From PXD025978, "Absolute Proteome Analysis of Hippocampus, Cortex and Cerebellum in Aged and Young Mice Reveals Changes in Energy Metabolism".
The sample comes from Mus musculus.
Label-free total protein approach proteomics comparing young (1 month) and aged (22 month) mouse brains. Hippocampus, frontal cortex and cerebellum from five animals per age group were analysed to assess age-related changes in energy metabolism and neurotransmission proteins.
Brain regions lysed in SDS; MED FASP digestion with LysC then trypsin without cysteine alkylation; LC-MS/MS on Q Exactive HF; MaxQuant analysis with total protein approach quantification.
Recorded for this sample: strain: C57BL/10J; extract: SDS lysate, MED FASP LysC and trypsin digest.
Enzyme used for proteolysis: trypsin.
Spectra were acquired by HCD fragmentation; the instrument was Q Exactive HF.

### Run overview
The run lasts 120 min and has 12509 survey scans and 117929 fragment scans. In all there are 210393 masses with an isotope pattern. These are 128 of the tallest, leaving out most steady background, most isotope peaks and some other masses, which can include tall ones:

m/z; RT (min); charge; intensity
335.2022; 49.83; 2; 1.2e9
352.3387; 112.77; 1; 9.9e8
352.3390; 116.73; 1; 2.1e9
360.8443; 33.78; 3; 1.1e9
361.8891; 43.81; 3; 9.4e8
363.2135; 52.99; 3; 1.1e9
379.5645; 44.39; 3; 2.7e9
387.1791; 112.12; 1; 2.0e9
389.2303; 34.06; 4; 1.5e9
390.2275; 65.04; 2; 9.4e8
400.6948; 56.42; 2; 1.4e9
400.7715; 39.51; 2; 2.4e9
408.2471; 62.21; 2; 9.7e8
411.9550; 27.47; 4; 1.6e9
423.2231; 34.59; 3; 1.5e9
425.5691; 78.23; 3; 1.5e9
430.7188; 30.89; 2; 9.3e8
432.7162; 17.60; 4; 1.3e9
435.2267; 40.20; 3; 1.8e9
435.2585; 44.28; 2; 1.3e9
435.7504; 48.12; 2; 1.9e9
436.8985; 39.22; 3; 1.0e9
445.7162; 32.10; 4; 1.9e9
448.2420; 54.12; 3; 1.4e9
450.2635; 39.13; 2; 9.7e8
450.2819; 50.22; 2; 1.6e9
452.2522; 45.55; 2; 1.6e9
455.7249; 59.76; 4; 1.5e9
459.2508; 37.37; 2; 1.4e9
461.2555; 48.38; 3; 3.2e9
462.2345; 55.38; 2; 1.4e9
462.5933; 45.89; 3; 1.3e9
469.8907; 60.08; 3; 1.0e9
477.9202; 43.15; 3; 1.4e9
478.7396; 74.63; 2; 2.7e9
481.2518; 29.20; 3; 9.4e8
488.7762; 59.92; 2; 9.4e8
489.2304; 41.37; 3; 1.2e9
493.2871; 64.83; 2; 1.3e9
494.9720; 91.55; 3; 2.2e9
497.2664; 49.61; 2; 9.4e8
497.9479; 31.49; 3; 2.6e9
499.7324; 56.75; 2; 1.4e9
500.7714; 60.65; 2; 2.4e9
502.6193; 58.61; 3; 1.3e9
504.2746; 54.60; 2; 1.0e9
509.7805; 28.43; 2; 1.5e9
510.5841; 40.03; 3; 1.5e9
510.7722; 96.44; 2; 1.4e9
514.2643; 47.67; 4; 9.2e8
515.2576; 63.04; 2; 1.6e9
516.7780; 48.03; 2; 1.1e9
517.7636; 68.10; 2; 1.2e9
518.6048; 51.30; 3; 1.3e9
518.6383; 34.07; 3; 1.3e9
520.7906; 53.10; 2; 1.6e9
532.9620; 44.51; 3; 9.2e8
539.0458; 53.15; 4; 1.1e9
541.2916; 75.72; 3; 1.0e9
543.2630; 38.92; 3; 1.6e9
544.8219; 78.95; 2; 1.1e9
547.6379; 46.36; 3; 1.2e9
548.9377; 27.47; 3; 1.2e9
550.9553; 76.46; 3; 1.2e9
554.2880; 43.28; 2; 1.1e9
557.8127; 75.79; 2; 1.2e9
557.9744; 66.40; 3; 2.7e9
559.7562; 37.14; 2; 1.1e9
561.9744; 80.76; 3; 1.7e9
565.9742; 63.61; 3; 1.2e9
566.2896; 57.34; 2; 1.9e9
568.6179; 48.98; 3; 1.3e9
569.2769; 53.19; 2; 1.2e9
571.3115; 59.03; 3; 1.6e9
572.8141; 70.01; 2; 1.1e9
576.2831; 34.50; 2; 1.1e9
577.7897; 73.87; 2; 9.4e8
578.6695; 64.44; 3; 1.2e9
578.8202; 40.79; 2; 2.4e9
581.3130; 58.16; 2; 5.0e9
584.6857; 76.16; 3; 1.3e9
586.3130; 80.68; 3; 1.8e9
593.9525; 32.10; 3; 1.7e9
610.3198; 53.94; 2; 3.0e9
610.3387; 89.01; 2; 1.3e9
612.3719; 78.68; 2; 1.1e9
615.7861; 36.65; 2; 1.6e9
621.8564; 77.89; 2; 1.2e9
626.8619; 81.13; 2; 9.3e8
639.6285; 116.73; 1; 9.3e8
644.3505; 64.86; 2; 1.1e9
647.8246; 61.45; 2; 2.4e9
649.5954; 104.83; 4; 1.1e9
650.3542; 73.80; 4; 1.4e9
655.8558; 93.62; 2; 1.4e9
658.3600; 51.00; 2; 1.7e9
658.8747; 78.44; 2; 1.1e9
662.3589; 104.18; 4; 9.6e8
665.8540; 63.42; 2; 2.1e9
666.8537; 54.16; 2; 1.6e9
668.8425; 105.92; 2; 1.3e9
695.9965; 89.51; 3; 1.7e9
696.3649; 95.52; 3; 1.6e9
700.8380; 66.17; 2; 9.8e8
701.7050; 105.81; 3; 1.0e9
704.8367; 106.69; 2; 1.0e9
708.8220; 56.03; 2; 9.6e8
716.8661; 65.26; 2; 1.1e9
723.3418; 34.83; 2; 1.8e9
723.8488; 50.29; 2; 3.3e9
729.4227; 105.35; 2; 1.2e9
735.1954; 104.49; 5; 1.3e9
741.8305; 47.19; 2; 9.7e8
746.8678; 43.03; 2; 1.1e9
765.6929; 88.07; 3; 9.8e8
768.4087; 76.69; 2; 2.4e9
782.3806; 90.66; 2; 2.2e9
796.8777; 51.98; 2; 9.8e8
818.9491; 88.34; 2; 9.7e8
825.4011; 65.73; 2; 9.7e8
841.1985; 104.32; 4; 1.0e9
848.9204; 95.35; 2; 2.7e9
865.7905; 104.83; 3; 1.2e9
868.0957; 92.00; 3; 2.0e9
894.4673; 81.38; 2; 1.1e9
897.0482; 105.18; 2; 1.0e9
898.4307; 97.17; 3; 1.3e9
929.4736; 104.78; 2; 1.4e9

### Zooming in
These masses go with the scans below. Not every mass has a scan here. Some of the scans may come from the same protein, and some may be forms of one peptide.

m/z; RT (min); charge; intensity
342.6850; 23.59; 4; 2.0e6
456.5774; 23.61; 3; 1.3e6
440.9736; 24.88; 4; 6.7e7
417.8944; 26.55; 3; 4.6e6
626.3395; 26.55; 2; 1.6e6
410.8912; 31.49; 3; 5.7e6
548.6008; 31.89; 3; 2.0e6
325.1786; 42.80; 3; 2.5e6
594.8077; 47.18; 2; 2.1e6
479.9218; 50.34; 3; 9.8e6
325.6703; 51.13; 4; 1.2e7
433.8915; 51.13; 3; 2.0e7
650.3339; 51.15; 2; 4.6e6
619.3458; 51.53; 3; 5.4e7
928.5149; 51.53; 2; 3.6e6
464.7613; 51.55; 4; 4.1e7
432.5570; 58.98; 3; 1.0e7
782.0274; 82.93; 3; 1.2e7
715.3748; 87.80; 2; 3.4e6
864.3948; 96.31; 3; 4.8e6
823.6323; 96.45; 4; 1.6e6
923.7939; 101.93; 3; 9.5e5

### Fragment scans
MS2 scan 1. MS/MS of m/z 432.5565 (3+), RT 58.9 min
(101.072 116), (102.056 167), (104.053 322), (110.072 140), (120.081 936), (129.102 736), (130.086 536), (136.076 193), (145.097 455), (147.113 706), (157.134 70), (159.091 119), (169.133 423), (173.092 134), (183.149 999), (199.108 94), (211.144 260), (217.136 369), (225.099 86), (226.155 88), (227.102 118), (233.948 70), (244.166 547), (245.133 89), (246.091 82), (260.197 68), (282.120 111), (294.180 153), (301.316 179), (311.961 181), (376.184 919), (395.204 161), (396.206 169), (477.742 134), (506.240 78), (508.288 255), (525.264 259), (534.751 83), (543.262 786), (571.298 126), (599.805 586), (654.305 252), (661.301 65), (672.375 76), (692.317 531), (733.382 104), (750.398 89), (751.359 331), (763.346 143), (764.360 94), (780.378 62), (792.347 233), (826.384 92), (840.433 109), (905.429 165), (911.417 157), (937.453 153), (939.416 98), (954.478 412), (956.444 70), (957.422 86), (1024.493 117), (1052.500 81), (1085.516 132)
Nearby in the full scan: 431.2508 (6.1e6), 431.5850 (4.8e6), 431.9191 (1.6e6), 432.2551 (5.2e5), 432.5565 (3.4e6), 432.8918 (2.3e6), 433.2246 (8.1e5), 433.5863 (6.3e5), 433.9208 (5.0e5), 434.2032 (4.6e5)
Peaks accounted for: [(147.113, "y1"), (294.180, "y2"), (840.433, "y6"), (954.478, "y7"), (477.742, "y7^2"), (1085.516, "y8"), (543.262, "y8^2"), (599.805, "y9^2"), (211.144, "b2"), (129.102, "y1-18"), (130.086, "y1-17"), (937.453, "y7-17"), (534.751, "y8-17^2"), (183.149, "a2"), (217.136, "internal LM-28"), (245.133, "internal LM"), (246.091, "internal MN"), (506.240, "internal LMNF"), (102.056, "Imm-E"), (104.053, "Imm-M"), (120.081, "Imm-F")]
Best match: PLMNFRENFK (prob. 0.99)

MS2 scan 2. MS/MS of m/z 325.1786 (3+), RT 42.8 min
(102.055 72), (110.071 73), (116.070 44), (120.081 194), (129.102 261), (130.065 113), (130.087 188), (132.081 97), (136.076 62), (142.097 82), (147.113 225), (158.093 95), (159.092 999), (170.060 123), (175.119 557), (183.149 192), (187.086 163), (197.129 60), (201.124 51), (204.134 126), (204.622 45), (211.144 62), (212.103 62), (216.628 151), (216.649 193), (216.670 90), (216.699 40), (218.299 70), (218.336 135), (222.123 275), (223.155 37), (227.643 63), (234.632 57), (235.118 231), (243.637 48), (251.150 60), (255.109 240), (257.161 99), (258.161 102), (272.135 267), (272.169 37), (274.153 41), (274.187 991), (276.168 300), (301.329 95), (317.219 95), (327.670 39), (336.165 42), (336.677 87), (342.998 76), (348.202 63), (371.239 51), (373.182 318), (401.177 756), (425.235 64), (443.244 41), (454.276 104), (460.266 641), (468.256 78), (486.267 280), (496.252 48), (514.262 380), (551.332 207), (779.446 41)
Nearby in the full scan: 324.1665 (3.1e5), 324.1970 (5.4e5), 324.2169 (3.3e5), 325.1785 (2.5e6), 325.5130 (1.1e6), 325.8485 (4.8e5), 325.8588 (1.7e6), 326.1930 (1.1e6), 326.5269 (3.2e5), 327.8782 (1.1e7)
Peaks accounted for: [(175.119, "y1"), (274.187, "y2"), (460.266, "y3"), (272.135, "b2"), (401.177, "b3"), (514.262, "b4"), (158.093, "y1-17"), (257.161, "y2-17"), (443.244, "y3-17"), (222.123, "y3-17^2"), (255.109, "b2-17"), (496.252, "b4-18"), (373.182, "a3"), (486.267, "a4"), (102.055, "Imm-E"), (159.092, "Imm-W")]
Best match: DRELWVR (prob. 0.95)
Probable co-eluting peptide: VPLDPHIGK/3 at m/z 325.86, with y1 147.113, b2 197.129, y2 204.134, y3 317.219, y4 454.276, y5 551.332, y7 779.446

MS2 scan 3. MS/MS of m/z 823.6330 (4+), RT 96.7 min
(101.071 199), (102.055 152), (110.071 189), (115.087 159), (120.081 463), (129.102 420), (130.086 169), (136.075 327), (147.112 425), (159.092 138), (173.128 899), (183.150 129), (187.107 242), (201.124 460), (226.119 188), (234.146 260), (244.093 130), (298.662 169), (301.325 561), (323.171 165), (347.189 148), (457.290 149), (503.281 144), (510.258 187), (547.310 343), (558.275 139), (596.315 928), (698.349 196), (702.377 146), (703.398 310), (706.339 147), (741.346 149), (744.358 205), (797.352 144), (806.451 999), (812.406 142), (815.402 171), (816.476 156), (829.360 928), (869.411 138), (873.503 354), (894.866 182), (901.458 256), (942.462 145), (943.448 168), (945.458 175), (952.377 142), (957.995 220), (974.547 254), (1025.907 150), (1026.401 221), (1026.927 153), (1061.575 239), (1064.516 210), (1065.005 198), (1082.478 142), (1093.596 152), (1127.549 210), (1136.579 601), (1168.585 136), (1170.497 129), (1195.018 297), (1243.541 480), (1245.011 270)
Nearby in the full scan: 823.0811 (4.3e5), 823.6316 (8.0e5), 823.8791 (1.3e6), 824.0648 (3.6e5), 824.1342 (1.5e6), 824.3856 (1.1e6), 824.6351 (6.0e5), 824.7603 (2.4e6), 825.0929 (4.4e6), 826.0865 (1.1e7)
Peaks accounted for: [(147.112, "y1"), (234.146, "y2"), (510.258, "y4"), (744.358, "y6"), (894.866, "y15^2"), (952.377, "y16^2"), (1025.907, "y17^2"), (1195.018, "y20^2"), (1243.541, "y21^2"), (829.360, "y21^3"), (596.315, "b6"), (298.662, "b6^2"), (347.189, "b7^2"), (806.451, "b8"), (129.102, "y1-18"), (130.086, "y1-17"), (323.171, "internal PPQ"), (698.349, "internal PPQIFN[+0.9840]"), (101.071, "Imm-Q"), (102.055, "Imm-E"), (120.081, "Imm-F"), (136.075, "Imm-Y"), (1026.401, "y17^2 13C")]
Best match: KPAQGNPLPPQIFN[+0.9840]GDRYCGDYDSFFESK (prob. 0.90)

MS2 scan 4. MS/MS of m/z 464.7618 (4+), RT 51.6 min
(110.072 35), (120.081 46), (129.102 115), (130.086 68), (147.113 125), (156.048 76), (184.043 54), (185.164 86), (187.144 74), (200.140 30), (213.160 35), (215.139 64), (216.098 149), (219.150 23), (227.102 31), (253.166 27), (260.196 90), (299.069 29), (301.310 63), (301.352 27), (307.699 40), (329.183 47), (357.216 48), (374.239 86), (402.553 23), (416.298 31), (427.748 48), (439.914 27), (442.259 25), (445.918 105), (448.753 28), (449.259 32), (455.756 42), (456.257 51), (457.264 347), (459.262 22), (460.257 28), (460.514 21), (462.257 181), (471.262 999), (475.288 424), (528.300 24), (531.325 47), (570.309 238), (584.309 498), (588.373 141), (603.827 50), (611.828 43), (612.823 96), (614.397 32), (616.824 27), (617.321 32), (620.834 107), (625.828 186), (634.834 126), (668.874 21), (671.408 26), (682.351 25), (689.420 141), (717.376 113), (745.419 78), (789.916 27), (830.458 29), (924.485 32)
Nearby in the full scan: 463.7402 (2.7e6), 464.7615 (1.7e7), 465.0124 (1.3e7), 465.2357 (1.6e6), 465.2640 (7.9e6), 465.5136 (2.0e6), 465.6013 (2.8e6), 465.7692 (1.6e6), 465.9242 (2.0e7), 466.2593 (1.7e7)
Peaks accounted for: [(147.113, "y1"), (260.196, "y2"), (374.239, "y3"), (475.288, "y4"), (588.373, "y5"), (689.420, "y6"), (427.748, "b7^2"), (471.262, "b8^2"), (584.309, "b10^2"), (634.834, "b11^2"), (129.102, "y1-18"), (130.086, "y1-17"), (357.216, "y3-17"), (671.408, "y6-18"), (449.259, "y8-18^2"), (253.166, "b2-17"), (924.485, "b8-17"), (462.257, "b8-18^2"), (625.828, "b11-18^2"), (789.916, "b14-18^2"), (460.257, "precursor-18^4"), (187.144, "internal TL-28"), (215.139, "internal TL"), (216.098, "internal TN"), (227.102, "internal PE"), (329.183, "internal LTN")]
Best match: LRLEREGSPETLTNLK (prob. 0.99)

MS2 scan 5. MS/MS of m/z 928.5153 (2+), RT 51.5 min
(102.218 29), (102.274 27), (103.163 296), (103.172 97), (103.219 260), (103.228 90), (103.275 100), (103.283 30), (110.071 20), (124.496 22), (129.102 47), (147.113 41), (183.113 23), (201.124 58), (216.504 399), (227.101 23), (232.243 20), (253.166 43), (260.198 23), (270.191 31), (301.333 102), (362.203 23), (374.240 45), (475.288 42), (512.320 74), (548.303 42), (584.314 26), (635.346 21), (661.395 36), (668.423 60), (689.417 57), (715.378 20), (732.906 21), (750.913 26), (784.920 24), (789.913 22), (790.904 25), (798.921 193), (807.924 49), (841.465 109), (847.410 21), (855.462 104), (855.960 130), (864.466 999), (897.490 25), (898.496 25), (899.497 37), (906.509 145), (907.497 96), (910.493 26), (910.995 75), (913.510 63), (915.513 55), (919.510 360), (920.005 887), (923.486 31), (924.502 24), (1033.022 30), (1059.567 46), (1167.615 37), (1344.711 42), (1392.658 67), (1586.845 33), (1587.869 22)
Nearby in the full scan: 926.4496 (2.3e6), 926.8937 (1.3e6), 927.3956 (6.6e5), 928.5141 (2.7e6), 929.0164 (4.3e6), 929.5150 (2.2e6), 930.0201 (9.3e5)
The same neutral mass as scan 4, in a different charge state and at about the same time. Recurring here: that scan's b10^2, y1, y2, y3, y4 and y6.
Peaks accounted for: [(147.113, "y1"), (260.198, "y2"), (374.240, "y3"), (475.288, "y4"), (689.417, "y6"), (915.513, "y8"), (1059.567, "y10"), (1344.711, "y12"), (1586.845, "y14"), (270.191, "b2"), (512.320, "b4"), (668.423, "b5"), (1167.615, "b10"), (584.314, "b10^2"), (798.921, "b14^2"), (855.462, "b15^2"), (129.102, "y1-18"), (898.496, "y8-17"), (784.920, "y14-18^2"), (253.166, "b2-17"), (924.502, "b8-17"), (789.913, "b14-18^2"), (919.510, "precursor-18^2"), (920.005, "precursor-17^2"), (855.960, "b15^2 13C")]
Best match: LRLEREGSPETLTNLK (prob. 0.99)

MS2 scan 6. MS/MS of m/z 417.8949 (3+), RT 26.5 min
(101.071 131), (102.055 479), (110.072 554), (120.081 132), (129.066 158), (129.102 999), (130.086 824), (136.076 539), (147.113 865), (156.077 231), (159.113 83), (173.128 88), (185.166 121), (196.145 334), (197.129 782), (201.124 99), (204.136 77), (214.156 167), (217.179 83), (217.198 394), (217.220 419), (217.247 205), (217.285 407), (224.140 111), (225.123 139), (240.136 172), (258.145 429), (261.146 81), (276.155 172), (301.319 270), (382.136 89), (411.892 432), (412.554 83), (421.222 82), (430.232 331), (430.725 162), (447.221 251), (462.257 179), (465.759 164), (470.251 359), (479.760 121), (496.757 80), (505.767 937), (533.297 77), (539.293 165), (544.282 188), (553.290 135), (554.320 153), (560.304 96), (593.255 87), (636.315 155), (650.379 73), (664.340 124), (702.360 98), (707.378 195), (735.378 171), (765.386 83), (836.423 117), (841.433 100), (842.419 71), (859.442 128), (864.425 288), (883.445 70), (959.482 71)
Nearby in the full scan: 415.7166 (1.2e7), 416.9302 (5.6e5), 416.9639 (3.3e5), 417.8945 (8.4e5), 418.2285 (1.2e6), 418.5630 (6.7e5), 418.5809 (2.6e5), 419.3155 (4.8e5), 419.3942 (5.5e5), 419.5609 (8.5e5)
Peaks accounted for: [(147.113, "y1"), (276.155, "y2"), (462.257, "y4"), (533.297, "y5"), (470.251, "y8^2"), (505.767, "y9^2"), (553.290, "b10^2"), (129.102, "y1-18"), (130.086, "y1-17"), (258.145, "y2-18"), (496.757, "y9-18^2"), (224.140, "b2-18"), (225.123, "b2-17"), (539.293, "b5-17"), (702.360, "b6-17"), (859.442, "b8-18"), (430.232, "b8-18^2"), (430.725, "b8-17^2"), (959.482, "b9-17"), (479.760, "b9-18^2"), (544.282, "b10-18^2"), (101.071, "a1"), (214.156, "a2"), (411.892, "precursor-18^3"), (102.055, "Imm-E"), (136.076, "Imm-Y")]
Best match: QLASRYASVEK (prob. 0.99)

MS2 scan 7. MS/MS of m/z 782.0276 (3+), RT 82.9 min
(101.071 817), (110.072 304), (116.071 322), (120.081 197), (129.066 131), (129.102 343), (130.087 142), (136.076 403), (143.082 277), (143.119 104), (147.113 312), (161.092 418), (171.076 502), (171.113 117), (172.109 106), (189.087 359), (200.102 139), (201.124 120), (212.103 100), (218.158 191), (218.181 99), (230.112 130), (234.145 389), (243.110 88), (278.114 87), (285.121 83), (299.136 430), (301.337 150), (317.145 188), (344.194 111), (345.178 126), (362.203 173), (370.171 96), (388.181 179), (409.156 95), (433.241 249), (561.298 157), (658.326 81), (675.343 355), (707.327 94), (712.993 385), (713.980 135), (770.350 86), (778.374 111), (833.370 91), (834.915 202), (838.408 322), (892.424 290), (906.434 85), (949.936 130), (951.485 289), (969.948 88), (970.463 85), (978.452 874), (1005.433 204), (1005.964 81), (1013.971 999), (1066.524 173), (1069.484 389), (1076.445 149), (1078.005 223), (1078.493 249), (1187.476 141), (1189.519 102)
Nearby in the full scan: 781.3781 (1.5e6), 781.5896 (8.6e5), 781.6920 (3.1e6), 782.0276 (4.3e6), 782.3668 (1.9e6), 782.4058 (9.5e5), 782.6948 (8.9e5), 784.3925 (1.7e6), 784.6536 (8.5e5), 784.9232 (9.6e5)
Peaks accounted for: [(147.113, "y1"), (234.145, "y2"), (362.203, "y3"), (433.241, "y4"), (561.298, "y5"), (675.343, "y6"), (838.408, "y7"), (951.485, "y8"), (1066.524, "y9"), (778.374, "y13^2"), (834.915, "y14^2"), (892.424, "y15^2"), (949.936, "y16^2"), (978.452, "y17^2"), (1013.971, "y18^2"), (1078.005, "y19^2"), (189.087, "b2"), (317.145, "b3"), (388.181, "b4"), (129.102, "y1-18"), (130.087, "y1-17"), (344.194, "y3-18"), (345.178, "y3-17"), (969.948, "y17-17^2"), (1069.484, "y19-17^2"), (171.076, "b2-18"), (299.136, "b3-18"), (370.171, "b4-18"), (161.092, "a2"), (129.066, "internal AG"), (172.109, "internal QA-28"), (200.102, "internal QA"), (212.103, "internal TQ-18"), (230.112, "internal TQ"), (243.110, "internal NQ"), (278.114, "internal YN"), (101.071, "Imm-Q"), (136.076, "Imm-Y")]
Best match: STQAGDDLMRCVDLYNQAQSK as its M+1 isotope (prob. 0.99)

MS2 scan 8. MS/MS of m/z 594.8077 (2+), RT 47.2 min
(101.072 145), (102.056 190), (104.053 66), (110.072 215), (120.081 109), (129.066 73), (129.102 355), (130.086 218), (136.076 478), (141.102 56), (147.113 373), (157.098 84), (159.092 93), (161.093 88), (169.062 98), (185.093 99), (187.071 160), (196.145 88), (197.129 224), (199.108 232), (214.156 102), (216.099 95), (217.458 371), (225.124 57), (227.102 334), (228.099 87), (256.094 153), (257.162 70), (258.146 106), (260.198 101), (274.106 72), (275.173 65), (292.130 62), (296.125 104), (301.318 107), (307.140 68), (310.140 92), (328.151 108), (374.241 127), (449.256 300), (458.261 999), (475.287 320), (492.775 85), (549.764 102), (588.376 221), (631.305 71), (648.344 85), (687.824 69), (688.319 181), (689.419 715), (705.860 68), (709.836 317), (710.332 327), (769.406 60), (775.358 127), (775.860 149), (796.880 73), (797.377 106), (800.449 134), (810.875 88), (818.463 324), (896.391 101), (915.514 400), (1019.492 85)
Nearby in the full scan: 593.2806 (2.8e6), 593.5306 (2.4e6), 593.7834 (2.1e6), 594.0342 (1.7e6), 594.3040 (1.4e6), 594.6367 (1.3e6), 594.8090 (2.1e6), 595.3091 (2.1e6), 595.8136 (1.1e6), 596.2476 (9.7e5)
Relative to scan 5, this peptide measures about 667.42 Da lighter. The peaks in common include scan 5's y1, y2, y3, y4, y6 and y8.
Peaks accounted for: [(147.113, "y1"), (260.198, "y2"), (374.241, "y3"), (475.287, "y4"), (588.376, "y5"), (689.419, "y6"), (818.463, "y7"), (915.514, "y8"), (458.261, "y8^2"), (187.071, "b2"), (274.106, "b3"), (129.102, "y1-18"), (130.086, "y1-17"), (800.449, "y7-18"), (449.256, "y8-18^2"), (492.775, "y9-18^2"), (169.062, "b2-18"), (256.094, "b3-18"), (102.056, "a1"), (157.098, "internal SP-28"), (185.093, "internal SP"), (199.108, "internal PE-28"), (216.099, "internal TN"), (227.102, "internal PE"), (310.140, "internal PET-18"), (328.151, "internal PET")]
Best match: EGSPETLTNLK (prob. 0.99)

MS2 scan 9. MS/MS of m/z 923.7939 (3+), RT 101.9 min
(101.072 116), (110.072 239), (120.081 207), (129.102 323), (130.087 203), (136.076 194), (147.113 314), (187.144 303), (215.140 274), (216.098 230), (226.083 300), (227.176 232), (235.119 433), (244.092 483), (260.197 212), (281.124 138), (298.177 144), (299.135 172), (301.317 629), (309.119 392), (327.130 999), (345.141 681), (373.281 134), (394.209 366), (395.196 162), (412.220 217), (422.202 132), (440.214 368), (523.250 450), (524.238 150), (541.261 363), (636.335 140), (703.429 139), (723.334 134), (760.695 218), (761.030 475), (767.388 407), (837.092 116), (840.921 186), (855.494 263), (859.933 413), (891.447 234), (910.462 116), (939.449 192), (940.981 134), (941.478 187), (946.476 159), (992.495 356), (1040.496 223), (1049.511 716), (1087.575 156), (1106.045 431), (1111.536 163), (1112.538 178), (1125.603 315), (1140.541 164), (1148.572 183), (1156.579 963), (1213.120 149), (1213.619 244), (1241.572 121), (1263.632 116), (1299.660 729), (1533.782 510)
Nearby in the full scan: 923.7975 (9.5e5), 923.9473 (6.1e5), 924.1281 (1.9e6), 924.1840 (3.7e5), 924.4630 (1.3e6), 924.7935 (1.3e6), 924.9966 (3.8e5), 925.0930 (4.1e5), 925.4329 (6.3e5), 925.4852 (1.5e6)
Peaks accounted for: [(147.113, "y1"), (260.197, "y2"), (373.281, "y3"), (187.144, "y3^2"), (855.494, "y7"), (1087.575, "y9"), (1299.660, "y11"), (1533.782, "y13"), (767.388, "y13^2"), (840.921, "y14^2"), (891.447, "y15^2"), (940.981, "y16^2"), (992.495, "y17^2"), (1049.511, "y18^2"), (1106.045, "y19^2"), (1156.579, "y20^2"), (1213.120, "y21^2"), (1263.632, "y22^2"), (244.092, "b2"), (345.141, "b3"), (129.102, "y1-18"), (130.087, "y1-17"), (1040.496, "y18-18^2"), (226.083, "b2-18"), (327.130, "b3-18"), (440.214, "b4-18"), (541.261, "b5-18"), (216.098, "a2"), (215.140, "internal TI"), (227.176, "internal LL"), (235.119, "internal PH"), (101.072, "Imm-Q"), (110.072, "Imm-H"), (120.081, "Imm-F"), (941.478, "y16^2 13C"), (1213.619, "y21^2 13C")]
Best match: ENTITINCVTFPHPDTMPEQQLLK (prob. 0.99)

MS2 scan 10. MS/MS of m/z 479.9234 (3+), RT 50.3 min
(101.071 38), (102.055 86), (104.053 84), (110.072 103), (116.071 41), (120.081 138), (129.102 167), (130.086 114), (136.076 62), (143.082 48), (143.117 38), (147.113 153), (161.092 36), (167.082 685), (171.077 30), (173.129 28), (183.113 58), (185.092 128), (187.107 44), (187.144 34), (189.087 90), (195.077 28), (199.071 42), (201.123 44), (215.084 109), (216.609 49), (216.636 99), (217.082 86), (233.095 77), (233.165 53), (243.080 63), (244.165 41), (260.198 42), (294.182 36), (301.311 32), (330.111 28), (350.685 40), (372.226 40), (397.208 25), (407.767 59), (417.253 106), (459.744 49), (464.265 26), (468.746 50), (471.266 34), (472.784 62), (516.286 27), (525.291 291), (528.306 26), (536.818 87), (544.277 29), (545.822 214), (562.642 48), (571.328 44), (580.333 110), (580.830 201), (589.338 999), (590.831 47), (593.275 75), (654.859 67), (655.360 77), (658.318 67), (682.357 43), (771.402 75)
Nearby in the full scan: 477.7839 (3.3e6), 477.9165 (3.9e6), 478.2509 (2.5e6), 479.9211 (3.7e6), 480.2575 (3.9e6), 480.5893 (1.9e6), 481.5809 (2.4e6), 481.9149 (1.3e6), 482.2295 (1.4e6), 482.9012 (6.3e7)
Peaks accounted for: [(147.113, "y1"), (260.198, "y2"), (407.767, "y6^2"), (545.822, "y8^2"), (589.338, "y9^2"), (654.859, "y10^2"), (129.102, "y1-18"), (130.086, "y1-17"), (472.784, "y7-17^2"), (536.818, "y8-18^2"), (580.333, "y9-18^2"), (580.830, "y9-17^2"), (243.080, "b2-18"), (330.111, "b3-18"), (102.055, "a1"), (233.095, "a2"), (189.087, "internal SE-28"), (199.071, "internal SE-18"), (217.082, "internal SE"), (104.053, "Imm-M"), (120.081, "Imm-F"), (655.360, "y10^2 13C")]
Best match: EMSEFIRERIK (prob. 0.99)

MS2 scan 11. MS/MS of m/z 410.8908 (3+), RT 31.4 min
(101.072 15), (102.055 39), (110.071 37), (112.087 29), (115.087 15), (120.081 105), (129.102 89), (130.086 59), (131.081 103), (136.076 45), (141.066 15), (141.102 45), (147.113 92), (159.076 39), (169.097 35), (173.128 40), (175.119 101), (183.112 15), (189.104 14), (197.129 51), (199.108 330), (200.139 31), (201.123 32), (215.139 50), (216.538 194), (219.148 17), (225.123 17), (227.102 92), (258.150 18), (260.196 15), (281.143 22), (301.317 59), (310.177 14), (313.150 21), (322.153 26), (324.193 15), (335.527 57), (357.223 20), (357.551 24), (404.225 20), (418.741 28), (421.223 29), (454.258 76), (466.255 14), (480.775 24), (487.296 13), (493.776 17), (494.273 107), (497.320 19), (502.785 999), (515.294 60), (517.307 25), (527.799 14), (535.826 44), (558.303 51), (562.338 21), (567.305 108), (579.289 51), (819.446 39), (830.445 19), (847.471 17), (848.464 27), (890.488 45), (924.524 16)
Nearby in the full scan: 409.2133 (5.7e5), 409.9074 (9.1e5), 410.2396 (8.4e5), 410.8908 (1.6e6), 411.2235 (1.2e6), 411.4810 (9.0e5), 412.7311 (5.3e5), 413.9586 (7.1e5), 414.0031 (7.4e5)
Peaks accounted for: [(175.119, "y1"), (404.225, "y3"), (517.307, "y4"), (418.741, "y6^2"), (454.258, "y7^2"), (502.785, "y8^2"), (335.527, "y8^3"), (567.305, "y9^2"), (227.102, "b2"), (819.446, "y6-17"), (890.488, "y7-17"), (493.776, "y8-18^2"), (494.273, "y8-17^2"), (558.303, "y9-18^2"), (199.108, "a2"), (141.102, "internal PA-28"), (169.097, "internal PA"), (197.129, "internal LT-18"), (215.139, "internal LT"), (101.072, "Imm-Q"), (102.055, "Imm-E"), (112.087, "Imm-R-17"), (136.076, "Imm-Y")]
Best match: PEPAYRLTQR (prob. 0.99)

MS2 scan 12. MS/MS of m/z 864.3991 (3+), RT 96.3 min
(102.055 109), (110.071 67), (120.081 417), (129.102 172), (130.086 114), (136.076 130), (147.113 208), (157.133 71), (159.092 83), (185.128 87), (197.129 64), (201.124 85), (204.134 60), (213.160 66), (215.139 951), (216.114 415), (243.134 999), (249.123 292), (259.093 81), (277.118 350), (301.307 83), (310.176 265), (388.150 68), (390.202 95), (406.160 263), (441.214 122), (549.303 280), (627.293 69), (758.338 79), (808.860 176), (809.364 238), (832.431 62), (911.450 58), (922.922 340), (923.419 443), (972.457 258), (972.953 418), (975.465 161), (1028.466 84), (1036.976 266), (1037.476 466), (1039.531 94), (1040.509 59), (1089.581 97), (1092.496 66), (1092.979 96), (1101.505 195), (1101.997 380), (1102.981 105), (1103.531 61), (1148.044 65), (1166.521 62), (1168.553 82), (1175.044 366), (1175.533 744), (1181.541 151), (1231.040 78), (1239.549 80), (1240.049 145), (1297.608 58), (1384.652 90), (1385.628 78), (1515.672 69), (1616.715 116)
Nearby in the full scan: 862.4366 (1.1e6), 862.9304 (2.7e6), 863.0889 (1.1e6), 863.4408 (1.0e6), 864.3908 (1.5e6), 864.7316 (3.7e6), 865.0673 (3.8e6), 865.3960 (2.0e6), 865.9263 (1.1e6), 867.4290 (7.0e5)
Peaks accounted for: [(147.113, "y1"), (310.176, "y2"), (441.214, "y3"), (627.293, "y4"), (911.450, "y6"), (1039.531, "y7"), (1168.553, "y8"), (1297.608, "y9"), (1384.652, "y10"), (1515.672, "y11"), (758.338, "y11^2"), (1616.715, "y12"), (808.860, "y12^2"), (922.922, "y14^2"), (972.457, "y15^2"), (1036.976, "y16^2"), (1101.505, "y17^2"), (1175.044, "y18^2"), (1239.549, "y19^2"), (243.134, "b2"), (390.202, "b3"), (975.465, "b8"), (129.102, "y1-18"), (130.086, "y1-17"), (1028.466, "y16-17^2"), (1092.496, "y17-18^2"), (1092.979, "y17-17^2"), (1166.521, "y18-17^2"), (1231.040, "y19-17^2"), (215.139, "a2"), (249.123, "internal EF-28"), (259.093, "internal EE"), (277.118, "internal EF"), (388.150, "internal EFE-18"), (406.160, "internal EFE"), (102.055, "Imm-E"), (120.081, "Imm-F"), (136.076, "Imm-Y"), (159.092, "Imm-W"), (809.364, "y12^2 13C"), (923.419, "y14^2 13C"), (972.953, "y15^2 13C"), (1037.476, "y16^2 13C"), (1240.049, "y19^2 13C")]
Best match: IEFEEVDITMSEEQRQWMYK (prob. 0.99)

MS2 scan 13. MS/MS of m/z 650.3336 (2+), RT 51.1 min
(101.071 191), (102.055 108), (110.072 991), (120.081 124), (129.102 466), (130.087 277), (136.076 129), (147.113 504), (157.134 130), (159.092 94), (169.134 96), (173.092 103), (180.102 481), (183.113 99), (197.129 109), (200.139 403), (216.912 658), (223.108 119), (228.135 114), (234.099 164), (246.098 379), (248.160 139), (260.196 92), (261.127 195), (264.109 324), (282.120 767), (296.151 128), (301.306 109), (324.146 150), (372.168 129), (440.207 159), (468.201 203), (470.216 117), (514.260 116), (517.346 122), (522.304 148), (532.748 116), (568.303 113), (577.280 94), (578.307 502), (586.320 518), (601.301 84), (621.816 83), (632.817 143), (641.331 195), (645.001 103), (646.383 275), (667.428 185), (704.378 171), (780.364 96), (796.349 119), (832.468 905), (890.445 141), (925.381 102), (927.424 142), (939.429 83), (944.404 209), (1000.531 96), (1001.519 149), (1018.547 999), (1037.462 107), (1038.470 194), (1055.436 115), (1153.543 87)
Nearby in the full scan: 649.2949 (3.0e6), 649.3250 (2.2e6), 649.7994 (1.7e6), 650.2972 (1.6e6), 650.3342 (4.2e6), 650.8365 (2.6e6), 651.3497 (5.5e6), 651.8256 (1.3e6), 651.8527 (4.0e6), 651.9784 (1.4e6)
Peaks accounted for: [(147.113, "y1"), (248.160, "y2"), (517.346, "y4"), (646.383, "y5"), (832.468, "y6"), (1018.547, "y7"), (578.307, "y8^2"), (621.816, "y9^2"), (282.120, "b3"), (468.201, "b4"), (939.429, "b7"), (470.216, "b7^2"), (1153.543, "b9"), (577.280, "b9^2"), (129.102, "y1-18"), (130.087, "y1-17"), (1000.531, "y7-18"), (1001.519, "y7-17"), (264.109, "b3-18"), (440.207, "a4"), (641.331, "precursor-18^2"), (296.151, "internal HW-28"), (324.146, "internal HW"), (102.055, "Imm-E"), (110.072, "Imm-H"), (159.092, "Imm-W")]
Best match: GSHWWERLTK (prob. 0.99)

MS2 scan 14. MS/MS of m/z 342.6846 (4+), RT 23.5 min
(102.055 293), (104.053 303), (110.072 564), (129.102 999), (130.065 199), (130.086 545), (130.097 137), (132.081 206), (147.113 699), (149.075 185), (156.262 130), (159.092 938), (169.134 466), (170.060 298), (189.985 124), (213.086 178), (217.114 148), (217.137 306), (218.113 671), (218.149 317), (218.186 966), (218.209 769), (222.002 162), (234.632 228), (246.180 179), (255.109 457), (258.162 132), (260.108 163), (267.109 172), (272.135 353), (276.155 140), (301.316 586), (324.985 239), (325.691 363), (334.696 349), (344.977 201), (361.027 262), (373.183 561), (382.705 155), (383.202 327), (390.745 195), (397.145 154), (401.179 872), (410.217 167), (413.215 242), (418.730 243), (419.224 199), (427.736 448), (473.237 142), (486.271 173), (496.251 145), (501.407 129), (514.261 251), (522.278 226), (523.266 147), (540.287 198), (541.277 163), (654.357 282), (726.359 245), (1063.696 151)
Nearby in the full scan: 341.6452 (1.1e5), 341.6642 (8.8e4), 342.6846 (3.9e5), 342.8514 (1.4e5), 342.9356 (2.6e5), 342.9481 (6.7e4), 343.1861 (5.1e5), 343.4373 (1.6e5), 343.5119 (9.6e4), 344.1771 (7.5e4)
Relative to scan 2, the neutral mass is about 394.20 Da heavier. The peaks in common include scan 2's b2, b3 and b4.
Peaks accounted for: [(147.113, "y1"), (413.215, "y3"), (334.696, "y5^2"), (427.736, "y6^2"), (272.135, "b2"), (401.179, "b3"), (514.261, "b4"), (129.102, "y1-18"), (130.086, "y1-17"), (276.155, "y4-18^2"), (325.691, "y5-18^2"), (418.730, "y6-18^2"), (419.224, "y6-17^2"), (540.287, "y8-17^2"), (255.109, "b2-17"), (496.251, "b4-18"), (373.183, "a3"), (522.278, "internal VREH"), (102.055, "Imm-E"), (110.072, "Imm-H"), (159.092, "Imm-W")]
Best match: DRELWVREHK (prob. 0.99)

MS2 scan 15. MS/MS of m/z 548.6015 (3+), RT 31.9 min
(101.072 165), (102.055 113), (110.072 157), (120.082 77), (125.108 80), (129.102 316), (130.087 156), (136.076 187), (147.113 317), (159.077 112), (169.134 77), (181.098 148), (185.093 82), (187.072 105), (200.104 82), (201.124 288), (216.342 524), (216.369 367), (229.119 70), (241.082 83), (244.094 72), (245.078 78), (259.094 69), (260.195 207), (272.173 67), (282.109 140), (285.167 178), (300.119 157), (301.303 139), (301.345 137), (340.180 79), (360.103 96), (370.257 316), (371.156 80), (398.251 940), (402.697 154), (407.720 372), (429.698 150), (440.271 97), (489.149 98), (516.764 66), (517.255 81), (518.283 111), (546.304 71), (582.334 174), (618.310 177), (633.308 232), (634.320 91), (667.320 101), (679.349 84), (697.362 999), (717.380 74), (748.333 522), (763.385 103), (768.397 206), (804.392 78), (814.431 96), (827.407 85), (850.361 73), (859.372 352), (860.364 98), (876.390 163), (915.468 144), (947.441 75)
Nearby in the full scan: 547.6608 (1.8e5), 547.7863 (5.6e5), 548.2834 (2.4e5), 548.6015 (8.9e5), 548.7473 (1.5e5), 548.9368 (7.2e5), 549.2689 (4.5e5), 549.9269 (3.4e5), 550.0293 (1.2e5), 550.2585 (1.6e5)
Peaks accounted for: [(147.113, "y1"), (260.195, "y2"), (518.283, "y4"), (633.308, "y5"), (748.333, "y6"), (876.390, "y7"), (947.441, "y8"), (285.167, "b2"), (398.251, "b3"), (582.334, "b5"), (697.362, "b6"), (768.397, "b7"), (129.102, "y1-18"), (130.087, "y1-17"), (859.372, "y7-17"), (429.698, "y7-18^2"), (679.349, "b6-18"), (340.180, "b6-18^2"), (370.257, "a3"), (159.077, "internal DA-28"), (185.093, "internal PS"), (187.072, "internal DA"), (200.104, "internal AQ"), (241.082, "internal EE-18"), (244.094, "internal QD"), (245.078, "internal DE"), (259.094, "internal EE"), (282.109, "internal PSD-18"), (300.119, "internal PSD"), (360.103, "internal DDE"), (371.156, "internal PSDA"), (489.149, "internal DDEE"), (101.072, "Imm-Q"), (102.055, "Imm-E")]
Best match: RQLPSDAQDDEELK (prob. 0.99)

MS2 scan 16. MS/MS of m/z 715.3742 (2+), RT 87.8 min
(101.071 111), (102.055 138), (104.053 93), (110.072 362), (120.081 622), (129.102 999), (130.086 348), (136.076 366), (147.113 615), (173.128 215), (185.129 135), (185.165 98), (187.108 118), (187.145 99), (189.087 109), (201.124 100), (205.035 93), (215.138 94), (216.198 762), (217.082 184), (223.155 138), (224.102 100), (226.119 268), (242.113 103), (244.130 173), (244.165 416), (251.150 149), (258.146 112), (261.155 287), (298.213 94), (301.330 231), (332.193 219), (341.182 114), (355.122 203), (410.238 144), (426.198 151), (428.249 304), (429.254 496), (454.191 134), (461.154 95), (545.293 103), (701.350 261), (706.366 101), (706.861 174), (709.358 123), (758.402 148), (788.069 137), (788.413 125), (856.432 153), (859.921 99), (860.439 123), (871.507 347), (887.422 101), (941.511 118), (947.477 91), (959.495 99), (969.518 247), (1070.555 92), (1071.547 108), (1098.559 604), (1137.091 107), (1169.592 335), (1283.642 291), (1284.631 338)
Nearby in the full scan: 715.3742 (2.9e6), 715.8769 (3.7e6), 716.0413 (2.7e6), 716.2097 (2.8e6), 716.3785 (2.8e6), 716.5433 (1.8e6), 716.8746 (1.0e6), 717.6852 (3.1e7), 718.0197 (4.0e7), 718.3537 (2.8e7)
Peaks accounted for: [(147.113, "y1"), (261.155, "y2"), (332.193, "y3"), (355.122, "b3"), (454.191, "b4"), (709.358, "b6"), (856.432, "b7"), (969.518, "b8"), (1098.559, "b9"), (1169.592, "b10"), (1283.642, "b11"), (129.102, "y1-18"), (130.086, "y1-17"), (244.130, "y2-17"), (426.198, "a4"), (1070.555, "a9"), (706.366, "precursor-18^2"), (706.861, "precursor-17^2"), (101.071, "Imm-Q"), (102.055, "Imm-E"), (120.081, "Imm-F")]
Best match: [-17.0265]-QQDVVRFLEANK (prob. 0.99)

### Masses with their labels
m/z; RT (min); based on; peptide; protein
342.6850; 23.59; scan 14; DRELWVREHK; Gas7
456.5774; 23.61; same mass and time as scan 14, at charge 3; DRELWVREHK; Gas7
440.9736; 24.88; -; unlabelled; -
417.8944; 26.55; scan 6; QLASRYASVEK; Gas7
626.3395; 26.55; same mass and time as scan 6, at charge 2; QLASRYASVEK; Gas7
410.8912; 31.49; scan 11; PEPAYRLTQR; Hacd3
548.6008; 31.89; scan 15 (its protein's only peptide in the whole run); RQLPSDAQDDEELK; Lonrf2 (rests on one peptide)
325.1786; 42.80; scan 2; DRELWVR; Gas7
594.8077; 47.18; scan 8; EGSPETLTNLK; Hacd3
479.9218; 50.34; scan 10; EMSEFIRERIK; Gas7
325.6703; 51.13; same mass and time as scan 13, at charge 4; GSHWWERLTK; Hacd3
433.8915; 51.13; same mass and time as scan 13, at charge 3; GSHWWERLTK; Hacd3
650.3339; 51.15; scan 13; GSHWWERLTK; Hacd3
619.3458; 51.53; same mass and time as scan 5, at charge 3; LRLEREGSPETLTNLK; Hacd3
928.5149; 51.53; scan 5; LRLEREGSPETLTNLK; Hacd3
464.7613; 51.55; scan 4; LRLEREGSPETLTNLK; Hacd3
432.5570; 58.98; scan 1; PLMNFRENFK; Gas7
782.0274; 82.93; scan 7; STQAGDDLMRCVDLYNQAQSK as its M+1 isotope; Gas7
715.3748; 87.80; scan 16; [-17.0265]-QQDVVRFLEANK; Sh3bgrl2
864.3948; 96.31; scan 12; IEFEEVDITMSEEQRQWMYK; Sh3bgrl2
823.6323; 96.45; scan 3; KPAQGNPLPPQIFN[+0.9840]GDRYCGDYDSFFESK; Sh3bgrl2
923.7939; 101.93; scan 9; ENTITINCVTFPHPDTMPEQQLLK; Gas7

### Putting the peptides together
- Scans 1, 2, 6, 7, 9, 10 and 14: 7 peptides of Growth arrest-specific protein 7 (Gas7, Q60780). These scans cover residues 116-139, 181-191, 248-257, 273-283, 321-341 and 401-410 of its 421 residues.
- Scans 3, 12 and 16: 3 peptides of SH3 domain-binding glutamic acid-rich-like protein 2 (Sh3bgrl2, Q8BG73). These scans cover residues 20-51 and 58-86 of its 107 residues.
- Scans 4, 5, 8, 11 and 13: 4 peptides of Very-long-chain (3R)-3-hydroxyacyl-CoA dehydratase 3 (Hacd3, Q8K2C9). These scans cover residues 67-76, 86-95 and 131-146 of its 362 residues.